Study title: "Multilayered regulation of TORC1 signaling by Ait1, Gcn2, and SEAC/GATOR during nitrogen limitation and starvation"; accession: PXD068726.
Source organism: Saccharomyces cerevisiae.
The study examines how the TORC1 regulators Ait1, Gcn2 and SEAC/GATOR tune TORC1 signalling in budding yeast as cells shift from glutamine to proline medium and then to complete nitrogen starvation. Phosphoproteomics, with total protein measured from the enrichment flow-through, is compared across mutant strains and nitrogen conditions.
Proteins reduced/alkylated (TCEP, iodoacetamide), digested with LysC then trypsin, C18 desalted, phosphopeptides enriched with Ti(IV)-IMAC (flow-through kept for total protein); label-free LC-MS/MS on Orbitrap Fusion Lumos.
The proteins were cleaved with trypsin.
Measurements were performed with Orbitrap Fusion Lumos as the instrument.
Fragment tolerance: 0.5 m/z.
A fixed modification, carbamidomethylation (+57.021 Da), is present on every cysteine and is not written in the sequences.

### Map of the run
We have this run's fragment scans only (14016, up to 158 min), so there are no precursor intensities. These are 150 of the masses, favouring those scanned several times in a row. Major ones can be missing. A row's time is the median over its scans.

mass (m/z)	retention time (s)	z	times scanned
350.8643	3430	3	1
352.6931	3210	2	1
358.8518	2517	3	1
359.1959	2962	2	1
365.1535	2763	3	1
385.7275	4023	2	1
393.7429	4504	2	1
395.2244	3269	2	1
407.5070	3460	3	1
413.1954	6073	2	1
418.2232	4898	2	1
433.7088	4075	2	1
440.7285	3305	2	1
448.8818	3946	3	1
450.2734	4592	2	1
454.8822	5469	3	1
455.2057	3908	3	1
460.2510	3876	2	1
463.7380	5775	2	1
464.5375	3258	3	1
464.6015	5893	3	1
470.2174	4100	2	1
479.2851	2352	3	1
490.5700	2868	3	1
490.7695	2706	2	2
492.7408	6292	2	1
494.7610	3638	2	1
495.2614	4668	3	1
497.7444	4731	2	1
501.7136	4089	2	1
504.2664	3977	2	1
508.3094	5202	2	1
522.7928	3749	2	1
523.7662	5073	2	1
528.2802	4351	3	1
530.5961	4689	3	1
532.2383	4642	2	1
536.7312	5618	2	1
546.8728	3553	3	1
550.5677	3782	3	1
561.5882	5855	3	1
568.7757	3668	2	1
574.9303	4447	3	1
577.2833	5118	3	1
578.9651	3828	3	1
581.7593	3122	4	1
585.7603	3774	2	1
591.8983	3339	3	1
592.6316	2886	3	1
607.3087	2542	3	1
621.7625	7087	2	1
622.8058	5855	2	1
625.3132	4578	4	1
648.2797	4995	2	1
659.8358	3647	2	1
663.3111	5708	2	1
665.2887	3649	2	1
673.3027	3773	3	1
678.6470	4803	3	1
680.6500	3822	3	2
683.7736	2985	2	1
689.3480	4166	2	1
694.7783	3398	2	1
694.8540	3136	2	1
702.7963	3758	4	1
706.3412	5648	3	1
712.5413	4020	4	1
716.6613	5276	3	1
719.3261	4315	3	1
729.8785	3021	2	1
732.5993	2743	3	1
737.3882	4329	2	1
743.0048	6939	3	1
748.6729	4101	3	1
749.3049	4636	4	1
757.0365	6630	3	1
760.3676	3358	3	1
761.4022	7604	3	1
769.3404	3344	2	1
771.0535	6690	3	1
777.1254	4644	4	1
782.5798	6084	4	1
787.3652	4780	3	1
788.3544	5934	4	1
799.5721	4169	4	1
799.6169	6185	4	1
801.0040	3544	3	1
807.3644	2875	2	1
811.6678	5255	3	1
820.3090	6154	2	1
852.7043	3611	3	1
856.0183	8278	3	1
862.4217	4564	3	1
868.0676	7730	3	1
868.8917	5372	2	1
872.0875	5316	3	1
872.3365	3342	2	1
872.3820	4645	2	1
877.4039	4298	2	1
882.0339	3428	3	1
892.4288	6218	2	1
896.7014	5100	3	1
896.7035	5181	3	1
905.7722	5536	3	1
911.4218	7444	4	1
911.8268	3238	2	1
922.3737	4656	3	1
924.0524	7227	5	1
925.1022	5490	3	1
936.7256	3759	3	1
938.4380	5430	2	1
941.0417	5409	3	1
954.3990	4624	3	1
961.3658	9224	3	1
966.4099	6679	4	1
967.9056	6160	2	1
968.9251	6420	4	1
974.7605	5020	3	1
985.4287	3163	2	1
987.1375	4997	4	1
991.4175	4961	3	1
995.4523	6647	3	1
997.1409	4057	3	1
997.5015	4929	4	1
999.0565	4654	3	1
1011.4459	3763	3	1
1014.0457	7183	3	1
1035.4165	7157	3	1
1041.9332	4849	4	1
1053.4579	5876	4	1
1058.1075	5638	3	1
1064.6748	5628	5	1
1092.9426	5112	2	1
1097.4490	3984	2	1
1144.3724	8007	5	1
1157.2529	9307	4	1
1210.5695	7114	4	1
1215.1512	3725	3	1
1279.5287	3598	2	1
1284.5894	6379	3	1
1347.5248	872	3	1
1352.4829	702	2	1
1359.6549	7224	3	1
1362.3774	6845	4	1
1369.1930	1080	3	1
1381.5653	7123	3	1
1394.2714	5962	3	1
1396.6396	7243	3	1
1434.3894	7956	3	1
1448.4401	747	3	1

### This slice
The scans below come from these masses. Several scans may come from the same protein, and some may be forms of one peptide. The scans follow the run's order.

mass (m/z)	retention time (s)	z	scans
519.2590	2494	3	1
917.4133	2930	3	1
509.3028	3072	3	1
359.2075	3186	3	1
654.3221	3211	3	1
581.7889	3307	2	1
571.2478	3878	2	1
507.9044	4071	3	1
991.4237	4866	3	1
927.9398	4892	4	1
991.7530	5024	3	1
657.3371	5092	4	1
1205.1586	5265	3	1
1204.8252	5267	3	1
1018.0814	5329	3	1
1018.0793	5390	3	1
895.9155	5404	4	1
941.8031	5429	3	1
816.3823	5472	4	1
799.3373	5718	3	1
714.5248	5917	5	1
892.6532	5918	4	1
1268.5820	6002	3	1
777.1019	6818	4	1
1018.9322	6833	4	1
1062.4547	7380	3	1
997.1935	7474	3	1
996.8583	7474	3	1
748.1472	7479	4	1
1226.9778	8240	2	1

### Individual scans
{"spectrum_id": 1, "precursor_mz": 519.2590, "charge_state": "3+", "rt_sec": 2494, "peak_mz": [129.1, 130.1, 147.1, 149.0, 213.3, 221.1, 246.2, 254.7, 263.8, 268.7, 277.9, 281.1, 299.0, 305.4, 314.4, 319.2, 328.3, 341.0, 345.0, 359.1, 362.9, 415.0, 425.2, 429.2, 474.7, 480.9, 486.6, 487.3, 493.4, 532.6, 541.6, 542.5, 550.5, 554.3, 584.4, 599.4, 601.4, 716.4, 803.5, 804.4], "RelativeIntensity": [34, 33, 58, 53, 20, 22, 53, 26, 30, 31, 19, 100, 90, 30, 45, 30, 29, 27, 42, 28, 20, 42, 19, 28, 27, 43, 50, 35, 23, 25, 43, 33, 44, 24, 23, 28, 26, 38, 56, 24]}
ID: RKAS(ph)ETSDQNIVK (confidence 95%)
Interpreted peaks:
  147.1 y1
  246.2 y2
  601.4 y5
  716.4 y6
  803.5 y7
  281.1 b7+++
  319.2 b8+++
  599.4 b10++
  584.4 y5-NH3
  425.2 b4-H3PO4
  213.3 b4-H3PO4++
  554.3 b5-H3PO4
  277.9 b5-H3PO4++
  328.3 b6-H3PO4++
  429.2 b8-H3PO4++
  493.4 b9-H3PO4++
  550.5 b10-H3PO4++
  129.1 a1 or y1-H2O
  359.1 y6++ or y3
  486.6 prec-H3PO4+++
  804.4 y7 iso1

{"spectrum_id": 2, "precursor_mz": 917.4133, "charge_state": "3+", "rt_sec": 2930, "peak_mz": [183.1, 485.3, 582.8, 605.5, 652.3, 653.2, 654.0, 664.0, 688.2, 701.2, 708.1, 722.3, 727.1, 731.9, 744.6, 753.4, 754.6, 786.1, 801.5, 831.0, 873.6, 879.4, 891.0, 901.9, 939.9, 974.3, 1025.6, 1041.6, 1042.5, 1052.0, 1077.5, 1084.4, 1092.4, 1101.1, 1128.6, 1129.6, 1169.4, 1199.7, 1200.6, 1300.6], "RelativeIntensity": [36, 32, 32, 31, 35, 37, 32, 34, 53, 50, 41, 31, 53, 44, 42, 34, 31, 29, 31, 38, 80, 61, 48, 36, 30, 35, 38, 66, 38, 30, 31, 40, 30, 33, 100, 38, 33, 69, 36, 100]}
ID: LPSSS(ph)PHSQAPSGHTASSSTNTSSTTR (confidence 40%); alternatively LPSSSPHS(ph)QAPSGHTASSSTNTSSTTR (confidence 15%); alternatively LPSSSPHSQAPS(ph)GHTASSSTNTSSTTR (confidence 10%); alternatively LPSS(ph)SPHSQAPSGHTASSSTNTSSTTR (confidence 10%)
The doubt is over which residue is modified.
Interpreted peaks under the best match:
  652.3 y6
  1041.6 y10
  1128.6 y11
  1199.7 y12
  1300.6 y13
  939.9 y19++
  1169.4 b11
  183.1 a2
  1042.5 y10 iso1
  1129.6 y11 iso1
  1200.6 y12 iso1

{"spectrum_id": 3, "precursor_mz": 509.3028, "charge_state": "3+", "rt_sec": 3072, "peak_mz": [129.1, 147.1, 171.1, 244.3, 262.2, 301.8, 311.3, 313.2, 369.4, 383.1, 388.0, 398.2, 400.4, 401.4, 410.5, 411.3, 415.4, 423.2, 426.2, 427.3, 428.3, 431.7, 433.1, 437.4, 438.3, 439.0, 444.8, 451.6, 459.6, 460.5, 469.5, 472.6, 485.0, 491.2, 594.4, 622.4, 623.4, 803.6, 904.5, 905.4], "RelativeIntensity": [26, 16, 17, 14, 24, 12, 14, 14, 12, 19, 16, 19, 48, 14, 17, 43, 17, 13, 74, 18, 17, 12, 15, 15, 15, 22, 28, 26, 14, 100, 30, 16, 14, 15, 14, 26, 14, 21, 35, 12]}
ID: RGVLPVTTSSKPQR (confidence 90%)
Interpreted peaks:
  400.4 y3
  803.6 y7
  904.5 y8
  313.2 b3
  426.2 b4
  262.2 b5++
  622.4 b6
  129.1 a1
  401.4 y3 iso1
  427.3 b4 iso1
  623.4 b6 iso1
  905.4 y8 iso1

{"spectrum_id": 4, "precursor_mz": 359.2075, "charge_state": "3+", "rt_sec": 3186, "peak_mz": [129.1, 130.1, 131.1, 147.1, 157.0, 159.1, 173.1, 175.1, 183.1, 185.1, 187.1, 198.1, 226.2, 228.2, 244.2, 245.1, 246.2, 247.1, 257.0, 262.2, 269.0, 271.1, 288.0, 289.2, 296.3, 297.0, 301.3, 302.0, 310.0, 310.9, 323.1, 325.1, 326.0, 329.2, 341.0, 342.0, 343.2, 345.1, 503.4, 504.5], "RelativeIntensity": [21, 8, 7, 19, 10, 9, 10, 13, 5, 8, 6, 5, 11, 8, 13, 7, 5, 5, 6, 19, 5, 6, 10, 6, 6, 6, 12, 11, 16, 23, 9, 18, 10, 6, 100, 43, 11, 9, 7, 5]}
ID: ISSAVDKLDK (confidence 60%)
Interpreted peaks:
  147.1 y1
  262.2 y2
  503.4 y4
  310.0 y5++
  129.1 y1-H2O
  244.2 y2-H2O
  183.1 b2-H2O
  341.0 b4-H2O
  173.1 a2

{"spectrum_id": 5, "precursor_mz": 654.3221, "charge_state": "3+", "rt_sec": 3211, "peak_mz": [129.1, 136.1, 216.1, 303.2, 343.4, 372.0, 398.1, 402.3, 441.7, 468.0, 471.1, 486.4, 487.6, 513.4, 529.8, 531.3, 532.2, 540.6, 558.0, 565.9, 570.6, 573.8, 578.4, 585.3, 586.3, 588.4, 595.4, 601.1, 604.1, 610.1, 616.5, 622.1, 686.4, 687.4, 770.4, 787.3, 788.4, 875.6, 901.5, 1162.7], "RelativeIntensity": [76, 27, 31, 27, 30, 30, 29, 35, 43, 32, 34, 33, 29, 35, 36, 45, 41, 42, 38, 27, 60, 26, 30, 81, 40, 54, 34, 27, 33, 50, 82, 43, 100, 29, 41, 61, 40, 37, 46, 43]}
ID: KSDSIGLSSSNTTNS(ph)VRK (confidence 98%)
Interpreted peaks:
  402.3 y3
  216.1 b2
  531.3 b5
  588.4 b6
  875.6 b9
  129.1 y1-H2O
  585.3 y5-H3PO4
  686.4 y6-H3PO4
  901.5 y8-H3PO4
  578.4 y10-H2O++
  303.2 y2 or a3
  622.1 prec-H3PO4+++
  586.3 y5-H3PO4 iso1

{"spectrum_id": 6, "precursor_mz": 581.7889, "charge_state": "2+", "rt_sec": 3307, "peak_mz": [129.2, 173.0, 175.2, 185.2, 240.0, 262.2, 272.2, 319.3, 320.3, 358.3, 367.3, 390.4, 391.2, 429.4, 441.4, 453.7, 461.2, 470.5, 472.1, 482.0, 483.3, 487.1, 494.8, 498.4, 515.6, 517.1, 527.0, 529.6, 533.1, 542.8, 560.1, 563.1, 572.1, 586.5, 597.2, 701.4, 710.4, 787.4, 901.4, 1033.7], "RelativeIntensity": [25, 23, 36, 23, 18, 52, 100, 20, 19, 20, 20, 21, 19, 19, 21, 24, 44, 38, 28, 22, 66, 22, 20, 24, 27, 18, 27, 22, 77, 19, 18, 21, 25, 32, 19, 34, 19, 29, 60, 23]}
ID: FNNSNNSIPR (confidence 99%)
Interpreted peaks:
  175.2 y1
  272.2 y2
  472.1 y4
  586.5 y5
  787.4 y7
  901.4 y8
  262.2 b2
  367.3 y3-H2O
  358.3 b3-H2O

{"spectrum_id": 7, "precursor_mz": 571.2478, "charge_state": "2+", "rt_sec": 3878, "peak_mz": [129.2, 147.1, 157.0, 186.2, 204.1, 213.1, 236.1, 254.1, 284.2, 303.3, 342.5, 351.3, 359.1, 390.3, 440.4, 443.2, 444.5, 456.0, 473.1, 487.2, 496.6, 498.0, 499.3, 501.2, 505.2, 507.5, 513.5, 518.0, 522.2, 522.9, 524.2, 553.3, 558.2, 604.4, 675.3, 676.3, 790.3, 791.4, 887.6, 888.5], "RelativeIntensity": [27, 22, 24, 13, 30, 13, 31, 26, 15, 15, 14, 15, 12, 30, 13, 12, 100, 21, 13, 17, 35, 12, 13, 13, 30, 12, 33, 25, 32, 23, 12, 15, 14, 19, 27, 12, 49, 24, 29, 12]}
ID: SS(ph)PDAVDSVGK (confidence 85%); alternatively S(ph)SPDAVDSVGK (confidence 15%)
The doubt is over which residue is modified.
Interpreted peaks under the best match:
  147.1 y1
  204.1 y2
  303.3 y3
  390.3 y4
  505.2 y5
  604.4 y6
  675.3 y7
  790.3 y8
  887.6 y9
  444.5 y9++
  129.2 y1-H2O
  186.2 y2-H2O
  157.0 b2-H3PO4
  254.1 b3-H3PO4
  522.2 prec-H3PO4++
  676.3 y7 iso1
  791.4 y8 iso1
  888.5 y9 iso1

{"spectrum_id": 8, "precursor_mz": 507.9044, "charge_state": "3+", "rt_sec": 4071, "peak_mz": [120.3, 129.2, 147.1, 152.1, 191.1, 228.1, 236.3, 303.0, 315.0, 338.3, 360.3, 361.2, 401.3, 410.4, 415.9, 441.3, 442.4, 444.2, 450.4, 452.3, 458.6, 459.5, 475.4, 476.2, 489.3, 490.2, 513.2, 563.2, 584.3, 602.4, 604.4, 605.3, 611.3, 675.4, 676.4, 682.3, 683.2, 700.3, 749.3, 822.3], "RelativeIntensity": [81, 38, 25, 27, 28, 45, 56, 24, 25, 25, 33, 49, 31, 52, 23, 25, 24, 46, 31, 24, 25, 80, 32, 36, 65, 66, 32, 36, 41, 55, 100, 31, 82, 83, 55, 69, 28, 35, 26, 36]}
ID: RAS(ph)FSAFADEGRK (confidence 90%); alternatively RASFS(ph)AFADEGRK (confidence 5%)
The doubt is over which residue is modified.
Interpreted peaks under the best match:
  147.1 y1
  152.1 y2++
  360.3 y3
  489.3 y4
  604.4 y5
  303.0 y5++
  675.4 y6
  338.3 y6++
  822.3 y7
  228.1 b2
  315.0 b5++
  700.3 b6
  444.2 b4-H3PO4
  611.3 b5-H2O
  602.4 b6-H3PO4
  749.3 b7-H3PO4
  129.2 a1 or y1-H2O
  459.5 b12+++ or b8++
  475.4 prec-H3PO4+++
  120.3 imm F
  605.3 y5 iso1

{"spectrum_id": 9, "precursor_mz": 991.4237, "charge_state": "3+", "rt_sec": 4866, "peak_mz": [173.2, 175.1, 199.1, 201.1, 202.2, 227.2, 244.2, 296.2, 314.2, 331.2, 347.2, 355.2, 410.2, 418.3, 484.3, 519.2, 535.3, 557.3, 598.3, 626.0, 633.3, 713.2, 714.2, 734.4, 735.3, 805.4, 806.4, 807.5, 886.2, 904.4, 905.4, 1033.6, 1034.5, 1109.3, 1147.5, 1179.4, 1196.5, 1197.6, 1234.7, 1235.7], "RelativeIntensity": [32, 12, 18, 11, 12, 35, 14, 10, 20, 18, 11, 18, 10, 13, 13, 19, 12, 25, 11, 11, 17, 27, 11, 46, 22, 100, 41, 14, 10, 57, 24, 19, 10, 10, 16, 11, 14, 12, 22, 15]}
ID: TVPEQENDESDTS(ph)PESNEVATNTAATR (confidence 55%); alternatively TVPEQENDES(ph)DTSPESNEVATNTAATR (confidence 15%); alternatively TVPEQENDESDT(ph)SPESNEVATNTAATR (confidence 15%)
The doubt is over which residue is modified.
Interpreted peaks under the best match:
  175.1 y1
  347.2 y3
  418.3 y4
  519.2 y5
  633.3 y6
  734.4 y7
  805.4 y8
  904.4 y9
  1033.6 y10
  1147.5 y11
  1234.7 y12
  201.1 b2
  173.2 a2
  735.3 y7 iso1
  806.4 y8 iso1
  905.4 y9 iso1
  1034.5 y10 iso1
  1235.7 y12 iso1

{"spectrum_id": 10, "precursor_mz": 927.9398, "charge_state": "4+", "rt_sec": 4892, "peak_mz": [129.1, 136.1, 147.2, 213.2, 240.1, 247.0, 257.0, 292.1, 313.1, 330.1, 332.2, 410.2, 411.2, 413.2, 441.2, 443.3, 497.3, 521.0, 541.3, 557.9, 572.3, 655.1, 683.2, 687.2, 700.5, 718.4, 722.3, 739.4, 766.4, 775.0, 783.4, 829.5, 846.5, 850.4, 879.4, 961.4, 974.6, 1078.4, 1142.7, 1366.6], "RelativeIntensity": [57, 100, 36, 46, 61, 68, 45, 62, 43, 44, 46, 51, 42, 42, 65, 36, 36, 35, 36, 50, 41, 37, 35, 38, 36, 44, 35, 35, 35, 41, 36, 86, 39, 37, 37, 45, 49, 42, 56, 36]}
ID: MDYQPSQQPDSLQNQGFQQQQEQQQGTVEGKK isolated at M+1 (confidence 90%)
Interpreted peaks:
  147.2 y1
  332.2 y3
  718.4 y7
  846.5 y8
  974.6 y9
  247.0 b2
  410.2 b3
  722.3 b6
  850.4 b7
  129.1 y1-H2O
  961.4 b8-NH3
  136.1 imm Y

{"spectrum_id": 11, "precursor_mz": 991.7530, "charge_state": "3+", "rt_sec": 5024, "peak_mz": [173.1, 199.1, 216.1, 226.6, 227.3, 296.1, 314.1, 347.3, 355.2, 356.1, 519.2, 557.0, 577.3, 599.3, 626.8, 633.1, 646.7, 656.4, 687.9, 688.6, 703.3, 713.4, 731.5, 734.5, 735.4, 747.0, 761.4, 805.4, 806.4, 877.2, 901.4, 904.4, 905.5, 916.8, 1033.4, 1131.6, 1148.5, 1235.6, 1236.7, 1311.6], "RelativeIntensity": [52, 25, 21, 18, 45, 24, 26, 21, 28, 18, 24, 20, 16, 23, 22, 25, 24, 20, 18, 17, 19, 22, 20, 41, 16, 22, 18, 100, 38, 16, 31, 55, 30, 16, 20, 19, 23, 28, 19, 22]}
ID: TVPEQENDES(ph)DTSPESN(deam)EVATNTAATR (confidence 90%)
Interpreted peaks:
  347.3 y3
  519.2 y5
  633.1 y6
  734.5 y7
  805.4 y8
  904.4 y9
  1033.4 y10
  1148.5 y11
  1235.6 y12
  731.5 y14++
  713.4 b12++
  173.1 a2
  656.4 a6
  735.4 y7 iso1
  806.4 y8 iso1
  905.5 y9 iso1
  1236.7 y12 iso1

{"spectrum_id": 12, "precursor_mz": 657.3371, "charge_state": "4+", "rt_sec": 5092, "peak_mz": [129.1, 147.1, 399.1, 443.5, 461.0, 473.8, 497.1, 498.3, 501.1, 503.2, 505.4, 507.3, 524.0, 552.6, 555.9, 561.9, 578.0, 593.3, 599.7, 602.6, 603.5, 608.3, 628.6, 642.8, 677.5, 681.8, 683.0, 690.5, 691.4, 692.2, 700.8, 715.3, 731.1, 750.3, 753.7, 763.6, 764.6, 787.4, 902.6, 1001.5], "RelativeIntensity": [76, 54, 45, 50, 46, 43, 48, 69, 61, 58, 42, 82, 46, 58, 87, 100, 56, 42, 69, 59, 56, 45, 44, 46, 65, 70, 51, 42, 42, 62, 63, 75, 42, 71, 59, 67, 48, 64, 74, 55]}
ID: RRISTCPS(ph)TASTAGVVDNATLIQK (confidence 20%); alternatively RRISTCPSTAS(ph)TAGVVDNATLIQK (confidence 15%); alternatively RRIS(ph)TCPSTASTAGVVDNATLIQK (confidence 15%); alternatively RRISTCPSTAST(ph)AGVVDNATLIQK (confidence 10%)
The doubt is over which residue is modified.
Interpreted peaks under the best match:
  147.1 y1
  602.6 y5
  787.4 y7
  902.6 y8
  1001.5 y9
  129.1 a1 or y1-H2O

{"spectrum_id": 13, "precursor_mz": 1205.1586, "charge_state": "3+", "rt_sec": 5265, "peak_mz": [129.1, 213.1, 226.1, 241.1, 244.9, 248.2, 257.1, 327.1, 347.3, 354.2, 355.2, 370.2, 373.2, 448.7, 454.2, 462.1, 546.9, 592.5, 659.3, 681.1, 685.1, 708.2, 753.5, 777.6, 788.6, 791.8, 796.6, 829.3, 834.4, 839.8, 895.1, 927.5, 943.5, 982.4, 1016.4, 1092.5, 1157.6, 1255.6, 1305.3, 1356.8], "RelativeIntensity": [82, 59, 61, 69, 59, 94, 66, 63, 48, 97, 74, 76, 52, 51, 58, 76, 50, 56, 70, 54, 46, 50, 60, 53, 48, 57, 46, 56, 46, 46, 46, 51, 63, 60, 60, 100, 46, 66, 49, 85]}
ID: GAGADATDTQEQDDVGGSGTT(ph)QNTYEEDQEDVTK isolated at M+1 (confidence 25%); alternatively GAGADATDTQEQDDVGGS(ph)GTTQNTYEEDQEDVTK isolated at M+1 (confidence 25%); alternatively GAGADATDTQEQDDVGGSGT(ph)TQNTYEEDQEDVTK isolated at M+1 (confidence 15%); alternatively GAGADATDT(ph)QEQDDVGGSGTTQNTYEEDQEDVTK isolated at M+1 (confidence 10%)
The doubt is over which residue is modified.
Interpreted peaks under the best match:
  248.2 y2
  347.3 y3
  462.1 y4
  834.4 y7
  1092.5 y9
  546.9 y9++
  1255.6 y10
  1356.8 y11
  129.1 b2
  257.1 b4
  659.3 b8

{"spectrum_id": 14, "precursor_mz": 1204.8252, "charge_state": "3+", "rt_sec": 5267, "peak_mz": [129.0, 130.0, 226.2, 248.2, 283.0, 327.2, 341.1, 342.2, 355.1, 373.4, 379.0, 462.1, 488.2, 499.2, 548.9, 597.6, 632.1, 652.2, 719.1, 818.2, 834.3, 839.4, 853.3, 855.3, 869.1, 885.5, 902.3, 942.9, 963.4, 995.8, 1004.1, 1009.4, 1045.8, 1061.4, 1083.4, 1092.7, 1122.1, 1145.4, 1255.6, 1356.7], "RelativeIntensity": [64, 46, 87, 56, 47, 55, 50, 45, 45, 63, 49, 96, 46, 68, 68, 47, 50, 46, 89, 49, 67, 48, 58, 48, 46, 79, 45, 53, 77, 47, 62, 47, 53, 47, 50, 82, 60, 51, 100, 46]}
ID: GAGADATDTQEQDDVGGSGTT(ph)QNTYEEDQEDVTK (confidence 25%); alternatively GAGADATDTQEQDDVGGS(ph)GTTQNTYEEDQEDVTK (confidence 20%); alternatively GAGADATDTQEQDDVGGSGT(ph)TQNTYEEDQEDVTK (confidence 15%); alternatively GAGADATDT(ph)QEQDDVGGSGTTQNTYEEDQEDVTK (confidence 15%)
The doubt is over which residue is modified.
Interpreted peaks under the best match:
  248.2 y2
  462.1 y4
  719.1 y6
  834.3 y7
  963.4 y8
  1255.6 y10
  1356.7 y11
  1145.4 b12
  129.0 b2 or y1-H2O

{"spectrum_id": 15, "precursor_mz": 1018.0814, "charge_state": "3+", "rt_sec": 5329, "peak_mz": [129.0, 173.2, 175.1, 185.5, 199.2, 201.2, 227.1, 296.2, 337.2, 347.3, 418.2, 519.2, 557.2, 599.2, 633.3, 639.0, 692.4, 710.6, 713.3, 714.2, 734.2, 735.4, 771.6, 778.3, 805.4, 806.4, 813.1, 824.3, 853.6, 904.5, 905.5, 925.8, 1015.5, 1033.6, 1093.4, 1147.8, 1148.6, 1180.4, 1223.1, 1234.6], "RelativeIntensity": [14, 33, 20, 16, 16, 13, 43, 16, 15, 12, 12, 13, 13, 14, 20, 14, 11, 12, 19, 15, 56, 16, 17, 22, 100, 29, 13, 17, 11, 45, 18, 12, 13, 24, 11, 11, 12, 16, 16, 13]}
ID: TVPEQENDES(ph)DTS(ph)PESNEVATNTAATR (confidence 40%); alternatively TVPEQENDESDT(ph)S(ph)PESNEVATNTAATR (confidence 25%); alternatively T(ph)VPEQENDESDTS(ph)PESNEVATNTAATR (confidence 10%); alternatively TVPEQENDES(ph)DT(ph)SPESNEVATNTAATR (confidence 5%)
The doubt is over which residue is modified.
Interpreted peaks under the best match:
  175.1 y1
  418.2 y4
  519.2 y5
  633.3 y6
  734.2 y7
  805.4 y8
  904.5 y9
  1033.6 y10
  1234.6 y12
  201.2 b2
  713.3 b12++
  1015.5 y10-H2O
  173.2 a2
  735.4 y7 iso1
  806.4 y8 iso1
  905.5 y9 iso1

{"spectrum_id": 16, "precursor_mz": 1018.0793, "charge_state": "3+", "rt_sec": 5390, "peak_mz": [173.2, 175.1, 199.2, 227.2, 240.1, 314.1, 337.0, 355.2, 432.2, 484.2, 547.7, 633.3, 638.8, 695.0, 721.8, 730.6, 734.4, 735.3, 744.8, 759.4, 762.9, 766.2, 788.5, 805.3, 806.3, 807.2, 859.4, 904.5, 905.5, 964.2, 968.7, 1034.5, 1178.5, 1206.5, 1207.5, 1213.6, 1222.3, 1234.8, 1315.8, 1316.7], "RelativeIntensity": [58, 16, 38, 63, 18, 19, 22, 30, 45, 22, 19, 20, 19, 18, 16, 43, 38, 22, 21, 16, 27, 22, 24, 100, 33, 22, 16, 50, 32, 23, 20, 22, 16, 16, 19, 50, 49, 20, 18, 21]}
ID: TVPEQENDES(ph)DTS(ph)PESNEVATNTAATR (confidence 25%); alternatively T(ph)VPEQENDESDTS(ph)PESNEVATNTAATR (confidence 20%); alternatively TVPEQENDESDT(ph)S(ph)PESNEVATNTAATR (confidence 10%); alternatively T(ph)VPEQENDES(ph)DTSPESNEVATNTAATR (confidence 10%)
The doubt is over which residue is modified.
Interpreted peaks under the best match:
  175.1 y1
  633.3 y6
  734.4 y7
  805.3 y8
  904.5 y9
  1234.8 y12
  730.6 y14++
  173.2 a2
  735.3 y7 iso1
  806.3 y8 iso1
  905.5 y9 iso1

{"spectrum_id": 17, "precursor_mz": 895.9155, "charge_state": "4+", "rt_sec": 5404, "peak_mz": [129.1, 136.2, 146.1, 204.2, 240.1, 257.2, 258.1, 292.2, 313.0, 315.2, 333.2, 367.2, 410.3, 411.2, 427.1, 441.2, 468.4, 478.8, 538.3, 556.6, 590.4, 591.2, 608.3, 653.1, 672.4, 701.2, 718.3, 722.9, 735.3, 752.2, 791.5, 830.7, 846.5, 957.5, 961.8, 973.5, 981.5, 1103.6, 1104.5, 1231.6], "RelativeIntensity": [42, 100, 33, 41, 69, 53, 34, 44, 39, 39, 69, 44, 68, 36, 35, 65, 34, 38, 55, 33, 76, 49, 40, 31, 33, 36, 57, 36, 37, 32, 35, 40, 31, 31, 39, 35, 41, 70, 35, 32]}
ID: MDYQPSQQPDSLQNQGFQQQQEQQQGTVEGK isolated at M+1 (confidence 90%)
Interpreted peaks:
  204.2 y2
  333.2 y3
  590.4 y6
  718.3 y7
  846.5 y8
  1103.6 y10
  1231.6 y11
  410.3 b3
  538.3 b4
  129.1 y1-H2O
  136.2 imm Y
  1104.5 y10 iso1

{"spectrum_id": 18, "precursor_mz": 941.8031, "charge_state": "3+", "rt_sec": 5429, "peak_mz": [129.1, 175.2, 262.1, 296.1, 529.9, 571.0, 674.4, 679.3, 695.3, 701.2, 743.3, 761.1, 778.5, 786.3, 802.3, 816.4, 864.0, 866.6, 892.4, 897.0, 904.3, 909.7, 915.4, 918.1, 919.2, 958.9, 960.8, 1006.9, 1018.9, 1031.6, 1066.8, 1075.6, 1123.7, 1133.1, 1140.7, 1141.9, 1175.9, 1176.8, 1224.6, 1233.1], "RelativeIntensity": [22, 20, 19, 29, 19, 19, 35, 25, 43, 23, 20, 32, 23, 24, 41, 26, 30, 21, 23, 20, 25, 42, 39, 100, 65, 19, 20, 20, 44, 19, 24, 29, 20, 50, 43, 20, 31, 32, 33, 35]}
ID: FNNSNNSIPRKPS(ph)FPQLQQSANVR (confidence 95%)
Interpreted peaks:
  175.2 y1
  674.4 y6
  802.3 y7
  915.4 y8
  1140.7 y10
  571.0 y10++
  1224.6 y21++
  262.1 b2
  778.5 b7
  1075.6 b18++
  1175.9 y21-H3PO4++
  679.3 y12-H3PO4++ or y18-H3PO4+++
  918.1 y16-H3PO4++ or y15++
  1066.8 b18-H2O++ or y18++
  1123.7 y10-NH3 or y19++

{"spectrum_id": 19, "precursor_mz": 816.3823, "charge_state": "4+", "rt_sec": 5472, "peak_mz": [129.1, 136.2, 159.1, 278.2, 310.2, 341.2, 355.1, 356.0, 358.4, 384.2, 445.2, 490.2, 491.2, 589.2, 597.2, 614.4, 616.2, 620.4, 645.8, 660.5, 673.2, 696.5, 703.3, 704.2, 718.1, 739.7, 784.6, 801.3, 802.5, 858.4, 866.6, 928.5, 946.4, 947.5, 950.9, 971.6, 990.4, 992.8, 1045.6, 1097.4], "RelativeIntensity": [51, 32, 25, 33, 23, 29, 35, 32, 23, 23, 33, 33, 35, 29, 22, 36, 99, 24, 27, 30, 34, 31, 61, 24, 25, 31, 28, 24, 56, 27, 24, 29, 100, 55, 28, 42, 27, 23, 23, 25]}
ID: KLDEDSIGLTLS(ph)PDKDHEDGSQVSPTQDR (confidence 60%); alternatively KLDEDSIGLTLSPDKDHEDGS(ph)QVSPTQDR (confidence 25%)
The doubt is over which residue is modified.
Interpreted peaks under the best match:
  616.2 y5
  703.3 y6
  802.5 y7
  1045.6 y28+++
  801.3 b7
  858.4 b8
  971.6 b9
  990.4 y18-H3PO4++
  1097.4 y20-H3PO4++
  704.2 y6 iso1

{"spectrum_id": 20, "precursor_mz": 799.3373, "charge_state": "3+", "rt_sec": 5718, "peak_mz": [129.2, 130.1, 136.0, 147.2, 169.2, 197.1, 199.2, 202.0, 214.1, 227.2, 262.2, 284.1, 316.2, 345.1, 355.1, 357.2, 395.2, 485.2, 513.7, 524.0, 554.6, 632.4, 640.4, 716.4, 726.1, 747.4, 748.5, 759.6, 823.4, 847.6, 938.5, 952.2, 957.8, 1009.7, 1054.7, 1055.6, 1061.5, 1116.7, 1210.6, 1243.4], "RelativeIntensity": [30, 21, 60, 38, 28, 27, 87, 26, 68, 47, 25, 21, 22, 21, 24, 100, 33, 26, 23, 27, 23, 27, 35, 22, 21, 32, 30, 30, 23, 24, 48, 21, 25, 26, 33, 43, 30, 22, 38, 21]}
ID: VNFDSANNM(ox)S(ph)DEDGGDFKPLK (confidence 60%); alternatively VNFDS(ph)ANNM(ox)SDEDGGDFKPLK (confidence 30%)
The doubt is over which residue is modified.
Interpreted peaks under the best match:
  147.2 y1
  357.2 y3
  485.2 y4
  632.4 y5
  747.4 y6
  214.1 b2
  129.2 y1-H2O
  197.1 b2-NH3
  1009.7 y18-H2O++ or b9

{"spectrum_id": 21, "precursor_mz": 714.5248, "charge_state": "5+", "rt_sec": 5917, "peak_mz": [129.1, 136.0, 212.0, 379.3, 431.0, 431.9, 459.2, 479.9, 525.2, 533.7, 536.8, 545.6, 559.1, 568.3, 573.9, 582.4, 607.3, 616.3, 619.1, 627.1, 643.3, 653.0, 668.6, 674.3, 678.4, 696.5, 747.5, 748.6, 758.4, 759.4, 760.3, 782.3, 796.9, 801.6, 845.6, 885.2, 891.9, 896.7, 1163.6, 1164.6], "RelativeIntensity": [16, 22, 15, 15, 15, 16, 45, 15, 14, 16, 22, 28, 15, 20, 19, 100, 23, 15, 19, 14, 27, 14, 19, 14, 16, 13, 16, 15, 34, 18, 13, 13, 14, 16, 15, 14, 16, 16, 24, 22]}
ID: RART(ph)LS(ph)NPNDFQEPNYLLDPGNHPSDHFR isolated at M+1 (confidence 90%)
Interpreted peaks:
  459.2 y3
  758.4 y6
  533.7 y9++
  1163.6 y10
  582.4 y10++
  696.5 y12++
  627.1 y16+++
  678.4 b5
  845.6 b13++
  747.5 b6-H3PO4
  479.9 b8-H3PO4++
  536.8 b9-H3PO4++
  129.1 a1
  643.3 y5-H2O or b10++
  891.9 y15++ or b22+++
  136.0 imm Y
  759.4 y6 iso1
  1164.6 y10 iso1

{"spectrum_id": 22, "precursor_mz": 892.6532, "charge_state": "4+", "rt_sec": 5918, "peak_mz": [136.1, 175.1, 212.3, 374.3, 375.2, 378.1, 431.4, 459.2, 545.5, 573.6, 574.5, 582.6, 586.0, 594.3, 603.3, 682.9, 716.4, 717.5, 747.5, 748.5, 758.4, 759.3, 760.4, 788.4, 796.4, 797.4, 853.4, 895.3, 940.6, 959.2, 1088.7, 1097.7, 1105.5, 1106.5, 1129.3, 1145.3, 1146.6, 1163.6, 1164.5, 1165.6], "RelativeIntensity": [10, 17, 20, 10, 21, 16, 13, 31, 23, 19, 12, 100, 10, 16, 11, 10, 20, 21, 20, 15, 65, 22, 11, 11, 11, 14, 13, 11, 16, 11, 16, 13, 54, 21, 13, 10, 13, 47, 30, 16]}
ID: RART(ph)LS(ph)NPNDFQEPNYLLDPGNHPSDHFR (confidence 95%)
Interpreted peaks:
  175.1 y1
  459.2 y3
  758.4 y6
  895.3 y7
  1163.6 y10
  582.6 y10++
  959.2 b7
  586.0 b9++
  1146.6 y10-NH3
  1105.5 y28-H3PO4+++
  374.3 b6-H3PO4++
  431.4 b7-H3PO4++
  594.3 b10-H3PO4++
  796.4 b13-H3PO4++
  136.1 imm Y
  759.3 y6 iso1
  1164.5 y10 iso1

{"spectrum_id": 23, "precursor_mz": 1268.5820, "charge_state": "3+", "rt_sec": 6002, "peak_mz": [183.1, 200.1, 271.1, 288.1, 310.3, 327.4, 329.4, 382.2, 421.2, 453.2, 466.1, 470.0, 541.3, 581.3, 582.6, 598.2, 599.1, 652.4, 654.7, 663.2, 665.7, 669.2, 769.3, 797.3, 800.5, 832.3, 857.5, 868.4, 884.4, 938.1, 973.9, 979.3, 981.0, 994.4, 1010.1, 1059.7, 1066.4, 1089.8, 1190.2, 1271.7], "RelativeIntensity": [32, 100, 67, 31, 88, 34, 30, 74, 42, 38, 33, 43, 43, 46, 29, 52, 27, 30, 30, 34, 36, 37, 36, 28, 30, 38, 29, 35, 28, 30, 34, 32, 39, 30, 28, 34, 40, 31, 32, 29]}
ID: AQAQAQAQAQSQAQTSIEALTPTEATNQS(ph)DTNEYK isolated at M+1 (confidence 35%); alternatively AQAQAQAQAQSQAQTSIEALTPTEAT(ph)NQSDTNEYK isolated at M+1 (confidence 20%); alternatively AQAQAQAQAQSQAQTSIEALT(ph)PTEATNQSDTNEYK isolated at M+1 (confidence 10%); alternatively AQAQAQAQAQSQAQT(ph)SIEALTPTEATN(deam)QSDTNEYK (confidence 5%)
Interpreted peaks under the best match:
  310.3 y2
  769.3 y6
  200.1 b2
  271.1 b3
  470.0 b5
  598.2 b6
  669.2 b7
  797.3 b8
  868.4 b9
  599.1 b6 iso1

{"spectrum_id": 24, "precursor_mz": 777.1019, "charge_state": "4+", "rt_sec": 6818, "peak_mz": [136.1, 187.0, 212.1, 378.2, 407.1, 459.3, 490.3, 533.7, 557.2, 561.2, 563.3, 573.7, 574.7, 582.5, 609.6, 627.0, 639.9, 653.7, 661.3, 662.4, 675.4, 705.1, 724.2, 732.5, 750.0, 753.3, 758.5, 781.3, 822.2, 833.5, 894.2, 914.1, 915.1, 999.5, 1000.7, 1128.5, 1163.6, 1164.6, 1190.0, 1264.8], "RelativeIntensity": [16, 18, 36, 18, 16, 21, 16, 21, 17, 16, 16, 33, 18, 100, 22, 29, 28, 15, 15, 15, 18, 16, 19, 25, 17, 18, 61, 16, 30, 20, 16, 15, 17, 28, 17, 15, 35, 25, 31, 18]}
ID: T(ph)LSNPNDFQEPNYLLDPGNHPSDHFR isolated at M+1 (confidence 55%); alternatively TLS(ph)NPNDFQEPNYLLDPGNHPSDHFR isolated at M+1 (confidence 30%); alternatively TLSNPNDFQEPNY(ph)LLDPGNHPSDHFR isolated at M+1 (confidence 5%)
The doubt is over which residue is modified.
Interpreted peaks under the best match:
  459.3 y3
  661.3 y5
  758.5 y6
  1163.6 y10
  582.5 y10++
  639.9 y11++
  753.3 y13++
  627.0 y16+++
  822.2 b7
  914.1 b15++
  1128.5 b10-H3PO4
  999.5 b9-H3PO4 or b18-H3PO4++
  136.1 imm Y
  1164.6 y10 iso1

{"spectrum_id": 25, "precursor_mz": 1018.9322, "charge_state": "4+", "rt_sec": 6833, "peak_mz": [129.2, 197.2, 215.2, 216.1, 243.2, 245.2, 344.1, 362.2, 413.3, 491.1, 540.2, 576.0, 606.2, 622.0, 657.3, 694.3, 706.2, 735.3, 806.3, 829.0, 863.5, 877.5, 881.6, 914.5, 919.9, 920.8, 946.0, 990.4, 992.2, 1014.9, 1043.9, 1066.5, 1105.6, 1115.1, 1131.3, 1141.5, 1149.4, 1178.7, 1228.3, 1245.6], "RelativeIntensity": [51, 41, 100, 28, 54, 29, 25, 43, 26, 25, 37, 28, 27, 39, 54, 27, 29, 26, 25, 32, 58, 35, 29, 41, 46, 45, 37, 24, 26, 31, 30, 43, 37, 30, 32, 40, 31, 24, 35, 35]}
ID: ELVEDADDEKMDIDEEEMLS(ph)DIDAHDANNDVDSKK (confidence 90%)
Interpreted peaks:
  362.2 y3
  1105.6 y10
  622.0 y11++
  829.0 y15++
  1228.3 y21++
  243.2 b2
  657.3 b6
  129.2 y1-H2O
  863.5 y16-H3PO4++
  215.2 a2
  990.4 y9 or b25+++

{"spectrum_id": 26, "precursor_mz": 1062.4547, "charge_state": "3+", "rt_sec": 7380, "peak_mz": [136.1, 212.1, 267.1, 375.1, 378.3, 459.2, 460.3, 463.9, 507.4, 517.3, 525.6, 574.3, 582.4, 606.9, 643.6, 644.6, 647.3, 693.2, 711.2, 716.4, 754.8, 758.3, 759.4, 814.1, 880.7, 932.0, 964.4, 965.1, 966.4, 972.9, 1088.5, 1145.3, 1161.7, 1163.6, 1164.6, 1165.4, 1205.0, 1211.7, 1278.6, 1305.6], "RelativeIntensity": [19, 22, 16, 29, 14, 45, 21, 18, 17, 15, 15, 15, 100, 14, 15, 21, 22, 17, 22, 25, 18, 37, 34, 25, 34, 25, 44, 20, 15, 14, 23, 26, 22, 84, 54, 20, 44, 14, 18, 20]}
ID: T(ph)LS(ph)NPNDFQEPNYLLDPGNHPSDHFR isolated at M+1 (confidence 30%); alternatively T(ph)LSNPNDFQEPNY(ph)LLDPGNHPSDHFR isolated at M+1 (confidence 15%); alternatively TLS(ph)NPNDFQEPNY(ph)LLDPGNHPSDHFR isolated at M+1 (confidence 15%)
The doubt is over which residue is modified.
Interpreted peaks under the best match:
  459.2 y3
  574.3 y4
  758.3 y6
  1163.6 y10
  582.4 y10++
  1278.6 y11
  964.4 y24+++
  1088.5 b18++
  1205.0 b20-H2O++
  267.1 a2
  136.1 imm Y
  1164.6 y10 iso1

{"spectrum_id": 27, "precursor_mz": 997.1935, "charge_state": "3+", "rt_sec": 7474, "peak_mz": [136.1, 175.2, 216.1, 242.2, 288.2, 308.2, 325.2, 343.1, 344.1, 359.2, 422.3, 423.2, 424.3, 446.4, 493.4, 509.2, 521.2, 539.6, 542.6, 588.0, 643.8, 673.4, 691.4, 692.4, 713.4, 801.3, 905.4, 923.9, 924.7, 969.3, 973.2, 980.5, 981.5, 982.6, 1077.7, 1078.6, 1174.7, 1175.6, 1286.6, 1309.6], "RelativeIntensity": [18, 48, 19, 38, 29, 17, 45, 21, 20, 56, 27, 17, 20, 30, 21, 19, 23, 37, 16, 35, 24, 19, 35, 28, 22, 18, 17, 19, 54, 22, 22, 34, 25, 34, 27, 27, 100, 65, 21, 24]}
ID: LQTVSQQIQPPLNVST(ph)PPPGIFGPQHK isolated at M+1 (confidence 60%); alternatively LQTVSQQIQPPLNVS(ph)TPPPGIFGPQHK isolated at M+1 (confidence 25%)
The doubt is over which residue is modified.
Interpreted peaks under the best match:
  509.2 y4
  713.4 y6
  980.5 y9
  1077.7 y10
  539.6 y10++
  1174.7 y11
  588.0 y11++
  242.2 b2
  343.1 b3
  924.7 y17-H2O++
  973.2 y18-H2O++
  325.2 b3-H2O
  424.3 b4-H2O
  981.5 y9 iso1
  1175.6 y11 iso1

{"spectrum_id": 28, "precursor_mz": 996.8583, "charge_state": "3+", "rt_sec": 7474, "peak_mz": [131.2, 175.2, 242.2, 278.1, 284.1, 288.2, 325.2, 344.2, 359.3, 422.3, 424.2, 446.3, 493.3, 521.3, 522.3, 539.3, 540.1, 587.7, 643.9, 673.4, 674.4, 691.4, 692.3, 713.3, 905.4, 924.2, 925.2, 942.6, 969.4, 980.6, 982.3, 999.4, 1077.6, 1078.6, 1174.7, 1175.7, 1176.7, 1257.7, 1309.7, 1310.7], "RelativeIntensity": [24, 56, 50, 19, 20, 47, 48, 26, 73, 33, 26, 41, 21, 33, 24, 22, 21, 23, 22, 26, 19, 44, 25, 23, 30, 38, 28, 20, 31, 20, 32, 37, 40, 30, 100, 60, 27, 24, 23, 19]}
ID: LQTVSQQIQPPLNVST(ph)PPPGIFGPQHK (confidence 70%); alternatively LQTVSQQIQPPLNVS(ph)TPPPGIFGPQHK (confidence 15%)
The doubt is over which residue is modified.
Interpreted peaks under the best match:
  284.1 y2
  713.3 y6
  980.6 y9
  1077.6 y10
  539.3 y10++
  1174.7 y11
  587.7 y11++
  982.3 y18++
  242.2 b2
  1257.7 y12-H3PO4
  325.2 b3-H2O
  424.2 b4-H2O
  1078.6 y10 iso1
  1175.7 y11 iso1

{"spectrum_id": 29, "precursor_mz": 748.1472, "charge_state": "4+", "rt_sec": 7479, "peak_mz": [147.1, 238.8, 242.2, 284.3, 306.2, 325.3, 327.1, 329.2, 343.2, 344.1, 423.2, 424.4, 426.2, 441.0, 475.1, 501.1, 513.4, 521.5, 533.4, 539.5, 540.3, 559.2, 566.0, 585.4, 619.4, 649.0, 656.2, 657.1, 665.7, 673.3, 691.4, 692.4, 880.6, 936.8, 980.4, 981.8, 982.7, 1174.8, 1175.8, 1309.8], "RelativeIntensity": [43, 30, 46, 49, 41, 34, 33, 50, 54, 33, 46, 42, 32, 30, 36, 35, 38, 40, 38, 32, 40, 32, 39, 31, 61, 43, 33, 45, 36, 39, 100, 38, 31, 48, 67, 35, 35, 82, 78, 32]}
ID: LQTVSQQIQPPLNVST(ph)PPPGIFGPQHK isolated at M+1 (confidence 50%); alternatively LQTVSQQIQPPLNVS(ph)TPPPGIFGPQHK isolated at M+1 (confidence 35%)
The doubt is over which residue is modified.
Interpreted peaks under the best match:
  147.1 y1
  284.3 y2
  980.4 y9
  539.5 y10++
  1174.8 y11
  242.2 b2
  343.2 b3

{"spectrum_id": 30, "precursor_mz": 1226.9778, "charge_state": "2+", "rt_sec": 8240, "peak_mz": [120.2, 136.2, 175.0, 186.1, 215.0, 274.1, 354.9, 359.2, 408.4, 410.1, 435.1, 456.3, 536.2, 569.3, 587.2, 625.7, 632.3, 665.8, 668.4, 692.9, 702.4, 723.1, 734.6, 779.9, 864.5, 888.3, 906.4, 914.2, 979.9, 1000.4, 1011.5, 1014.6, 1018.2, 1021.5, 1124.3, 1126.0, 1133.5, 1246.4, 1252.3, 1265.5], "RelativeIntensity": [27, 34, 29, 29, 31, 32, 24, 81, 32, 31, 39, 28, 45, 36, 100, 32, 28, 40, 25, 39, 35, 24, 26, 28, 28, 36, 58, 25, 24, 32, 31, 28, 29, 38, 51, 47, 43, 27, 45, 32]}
ID: EENFEENS(ph)EDEDGFDLDALR (confidence 90%)
Interpreted peaks:
  175.0 y1
  359.2 y3
  587.2 y5
  702.4 y6
  906.4 y8
  1021.5 y9
  1265.5 y11
  569.3 y5-H2O
  120.2 imm F

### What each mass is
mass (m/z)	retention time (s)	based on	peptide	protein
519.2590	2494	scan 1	RKAS(ph)ETSDQNIVK	UTP22
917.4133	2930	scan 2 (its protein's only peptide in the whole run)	LPSSS(ph)PHSQAPSGHTASSSTNTSSTTR (only a guess)	RSP5, if the peptide is right (rests on one peptide)
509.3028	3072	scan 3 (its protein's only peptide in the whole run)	RGVLPVTTSSKPQR	YDL124W (rests on one peptide)
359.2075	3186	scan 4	ISSAVDKLDK (uncertain)	HTS1, if the peptide is right
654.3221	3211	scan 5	KSDSIGLSSSNTTNS(ph)VRK	GLN3
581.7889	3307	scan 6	FNNSNNSIPR	SVL3
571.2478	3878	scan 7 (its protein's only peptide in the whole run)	SS(ph)PDAVDSVGK (site uncertain)	ARE2 (rests on one peptide)
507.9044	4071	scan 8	RAS(ph)FSAFADEGRK (site uncertain)	YLR177W
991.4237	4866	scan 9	TVPEQENDESDTS(ph)PESNEVATNTAATR (site uncertain)	UTP22
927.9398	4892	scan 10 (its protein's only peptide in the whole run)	MDYQPSQQPDSLQNQGFQQQQEQQQGTVEGKK isolated at M+1	GAL83 (rests on one peptide)
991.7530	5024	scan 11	TVPEQENDES(ph)DTSPESN(deam)EVATNTAATR	UTP22
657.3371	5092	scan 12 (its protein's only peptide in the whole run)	RRISTCPS(ph)TASTAGVVDNATLIQK (only a guess)	IGO1, if the peptide is right (rests on one peptide)
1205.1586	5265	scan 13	GAGADATDTQEQDDVGGSGTT(ph)QNTYEEDQEDVTK isolated at M+1 (only a guess)	MDN1, if the peptide is right
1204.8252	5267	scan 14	GAGADATDTQEQDDVGGSGTT(ph)QNTYEEDQEDVTK (only a guess)	MDN1, if the peptide is right
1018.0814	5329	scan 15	TVPEQENDES(ph)DTS(ph)PESNEVATNTAATR (only a guess)	UTP22, if the peptide is right
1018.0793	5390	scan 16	TVPEQENDES(ph)DTS(ph)PESNEVATNTAATR (only a guess)	UTP22, if the peptide is right
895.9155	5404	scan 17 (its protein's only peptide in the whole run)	MDYQPSQQPDSLQNQGFQQQQEQQQGTVEGK isolated at M+1	GAL83 (rests on one peptide)
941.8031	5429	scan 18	FNNSNNSIPRKPS(ph)FPQLQQSANVR	SVL3
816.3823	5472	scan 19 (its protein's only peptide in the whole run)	KLDEDSIGLTLS(ph)PDKDHEDGSQVSPTQDR (site uncertain)	EFG1 (rests on one peptide)
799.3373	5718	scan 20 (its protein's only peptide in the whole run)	VNFDSANNM(ox)S(ph)DEDGGDFKPLK (site uncertain)	SNU66 (rests on one peptide)
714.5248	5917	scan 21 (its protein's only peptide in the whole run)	RART(ph)LS(ph)NPNDFQEPNYLLDPGNHPSDHFR isolated at M+1	LCB3 (rests on one peptide)
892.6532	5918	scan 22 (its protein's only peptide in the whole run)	RART(ph)LS(ph)NPNDFQEPNYLLDPGNHPSDHFR	LCB3 (rests on one peptide)
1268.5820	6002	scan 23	AQAQAQAQAQSQAQTSIEALTPTEATNQS(ph)DTNEYK isolated at M+1 (only a guess)	SVL3, if the peptide is right
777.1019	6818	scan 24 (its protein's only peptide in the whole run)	T(ph)LSNPNDFQEPNYLLDPGNHPSDHFR isolated at M+1 (site uncertain)	LCB3 (rests on one peptide)
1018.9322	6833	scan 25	ELVEDADDEKMDIDEEEMLS(ph)DIDAHDANNDVDSKK	MDN1
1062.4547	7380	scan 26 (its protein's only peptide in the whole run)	T(ph)LS(ph)NPNDFQEPNYLLDPGNHPSDHFR isolated at M+1 (only a guess)	LCB3, if the peptide is right (rests on one peptide)
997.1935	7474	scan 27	LQTVSQQIQPPLNVST(ph)PPPGIFGPQHK isolated at M+1 (site uncertain)	MOT2
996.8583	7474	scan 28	LQTVSQQIQPPLNVST(ph)PPPGIFGPQHK (site uncertain)	MOT2
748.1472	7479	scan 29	LQTVSQQIQPPLNVST(ph)PPPGIFGPQHK isolated at M+1 (site uncertain)	MOT2
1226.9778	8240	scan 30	EENFEENS(ph)EDEDGFDLDALR	SDA1

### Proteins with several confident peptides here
- Scans 1, 9 and 11: 2 peptides of U3 small nucleolar RNA-associated protein 22 (UTP22, P53254). These scans cover residues 7-19 and 49-75 of its 1237 residues. Scans 15 and 16 may belong here too.
- Scans 6 and 18: 2 peptides of Styryl dye vacuolar localization protein 3 (SVL3, Q03088). These scans cover residues 539-562 of its 825 residues. Scan 23 may belong here too.
- Scans 10 and 17: 2 peptides of SNF1 protein kinase subunit beta-3 (GAL83, Q04739). These scans cover residues 125-156 of its 417 residues.
- Scans 21, 22 and 24: 2 peptides of Dihydrosphingosine 1-phosphate phosphatase LCB3 (LCB3, P47013). These scans cover residues 13-41 of its 409 residues. Scan 26 may belong here too.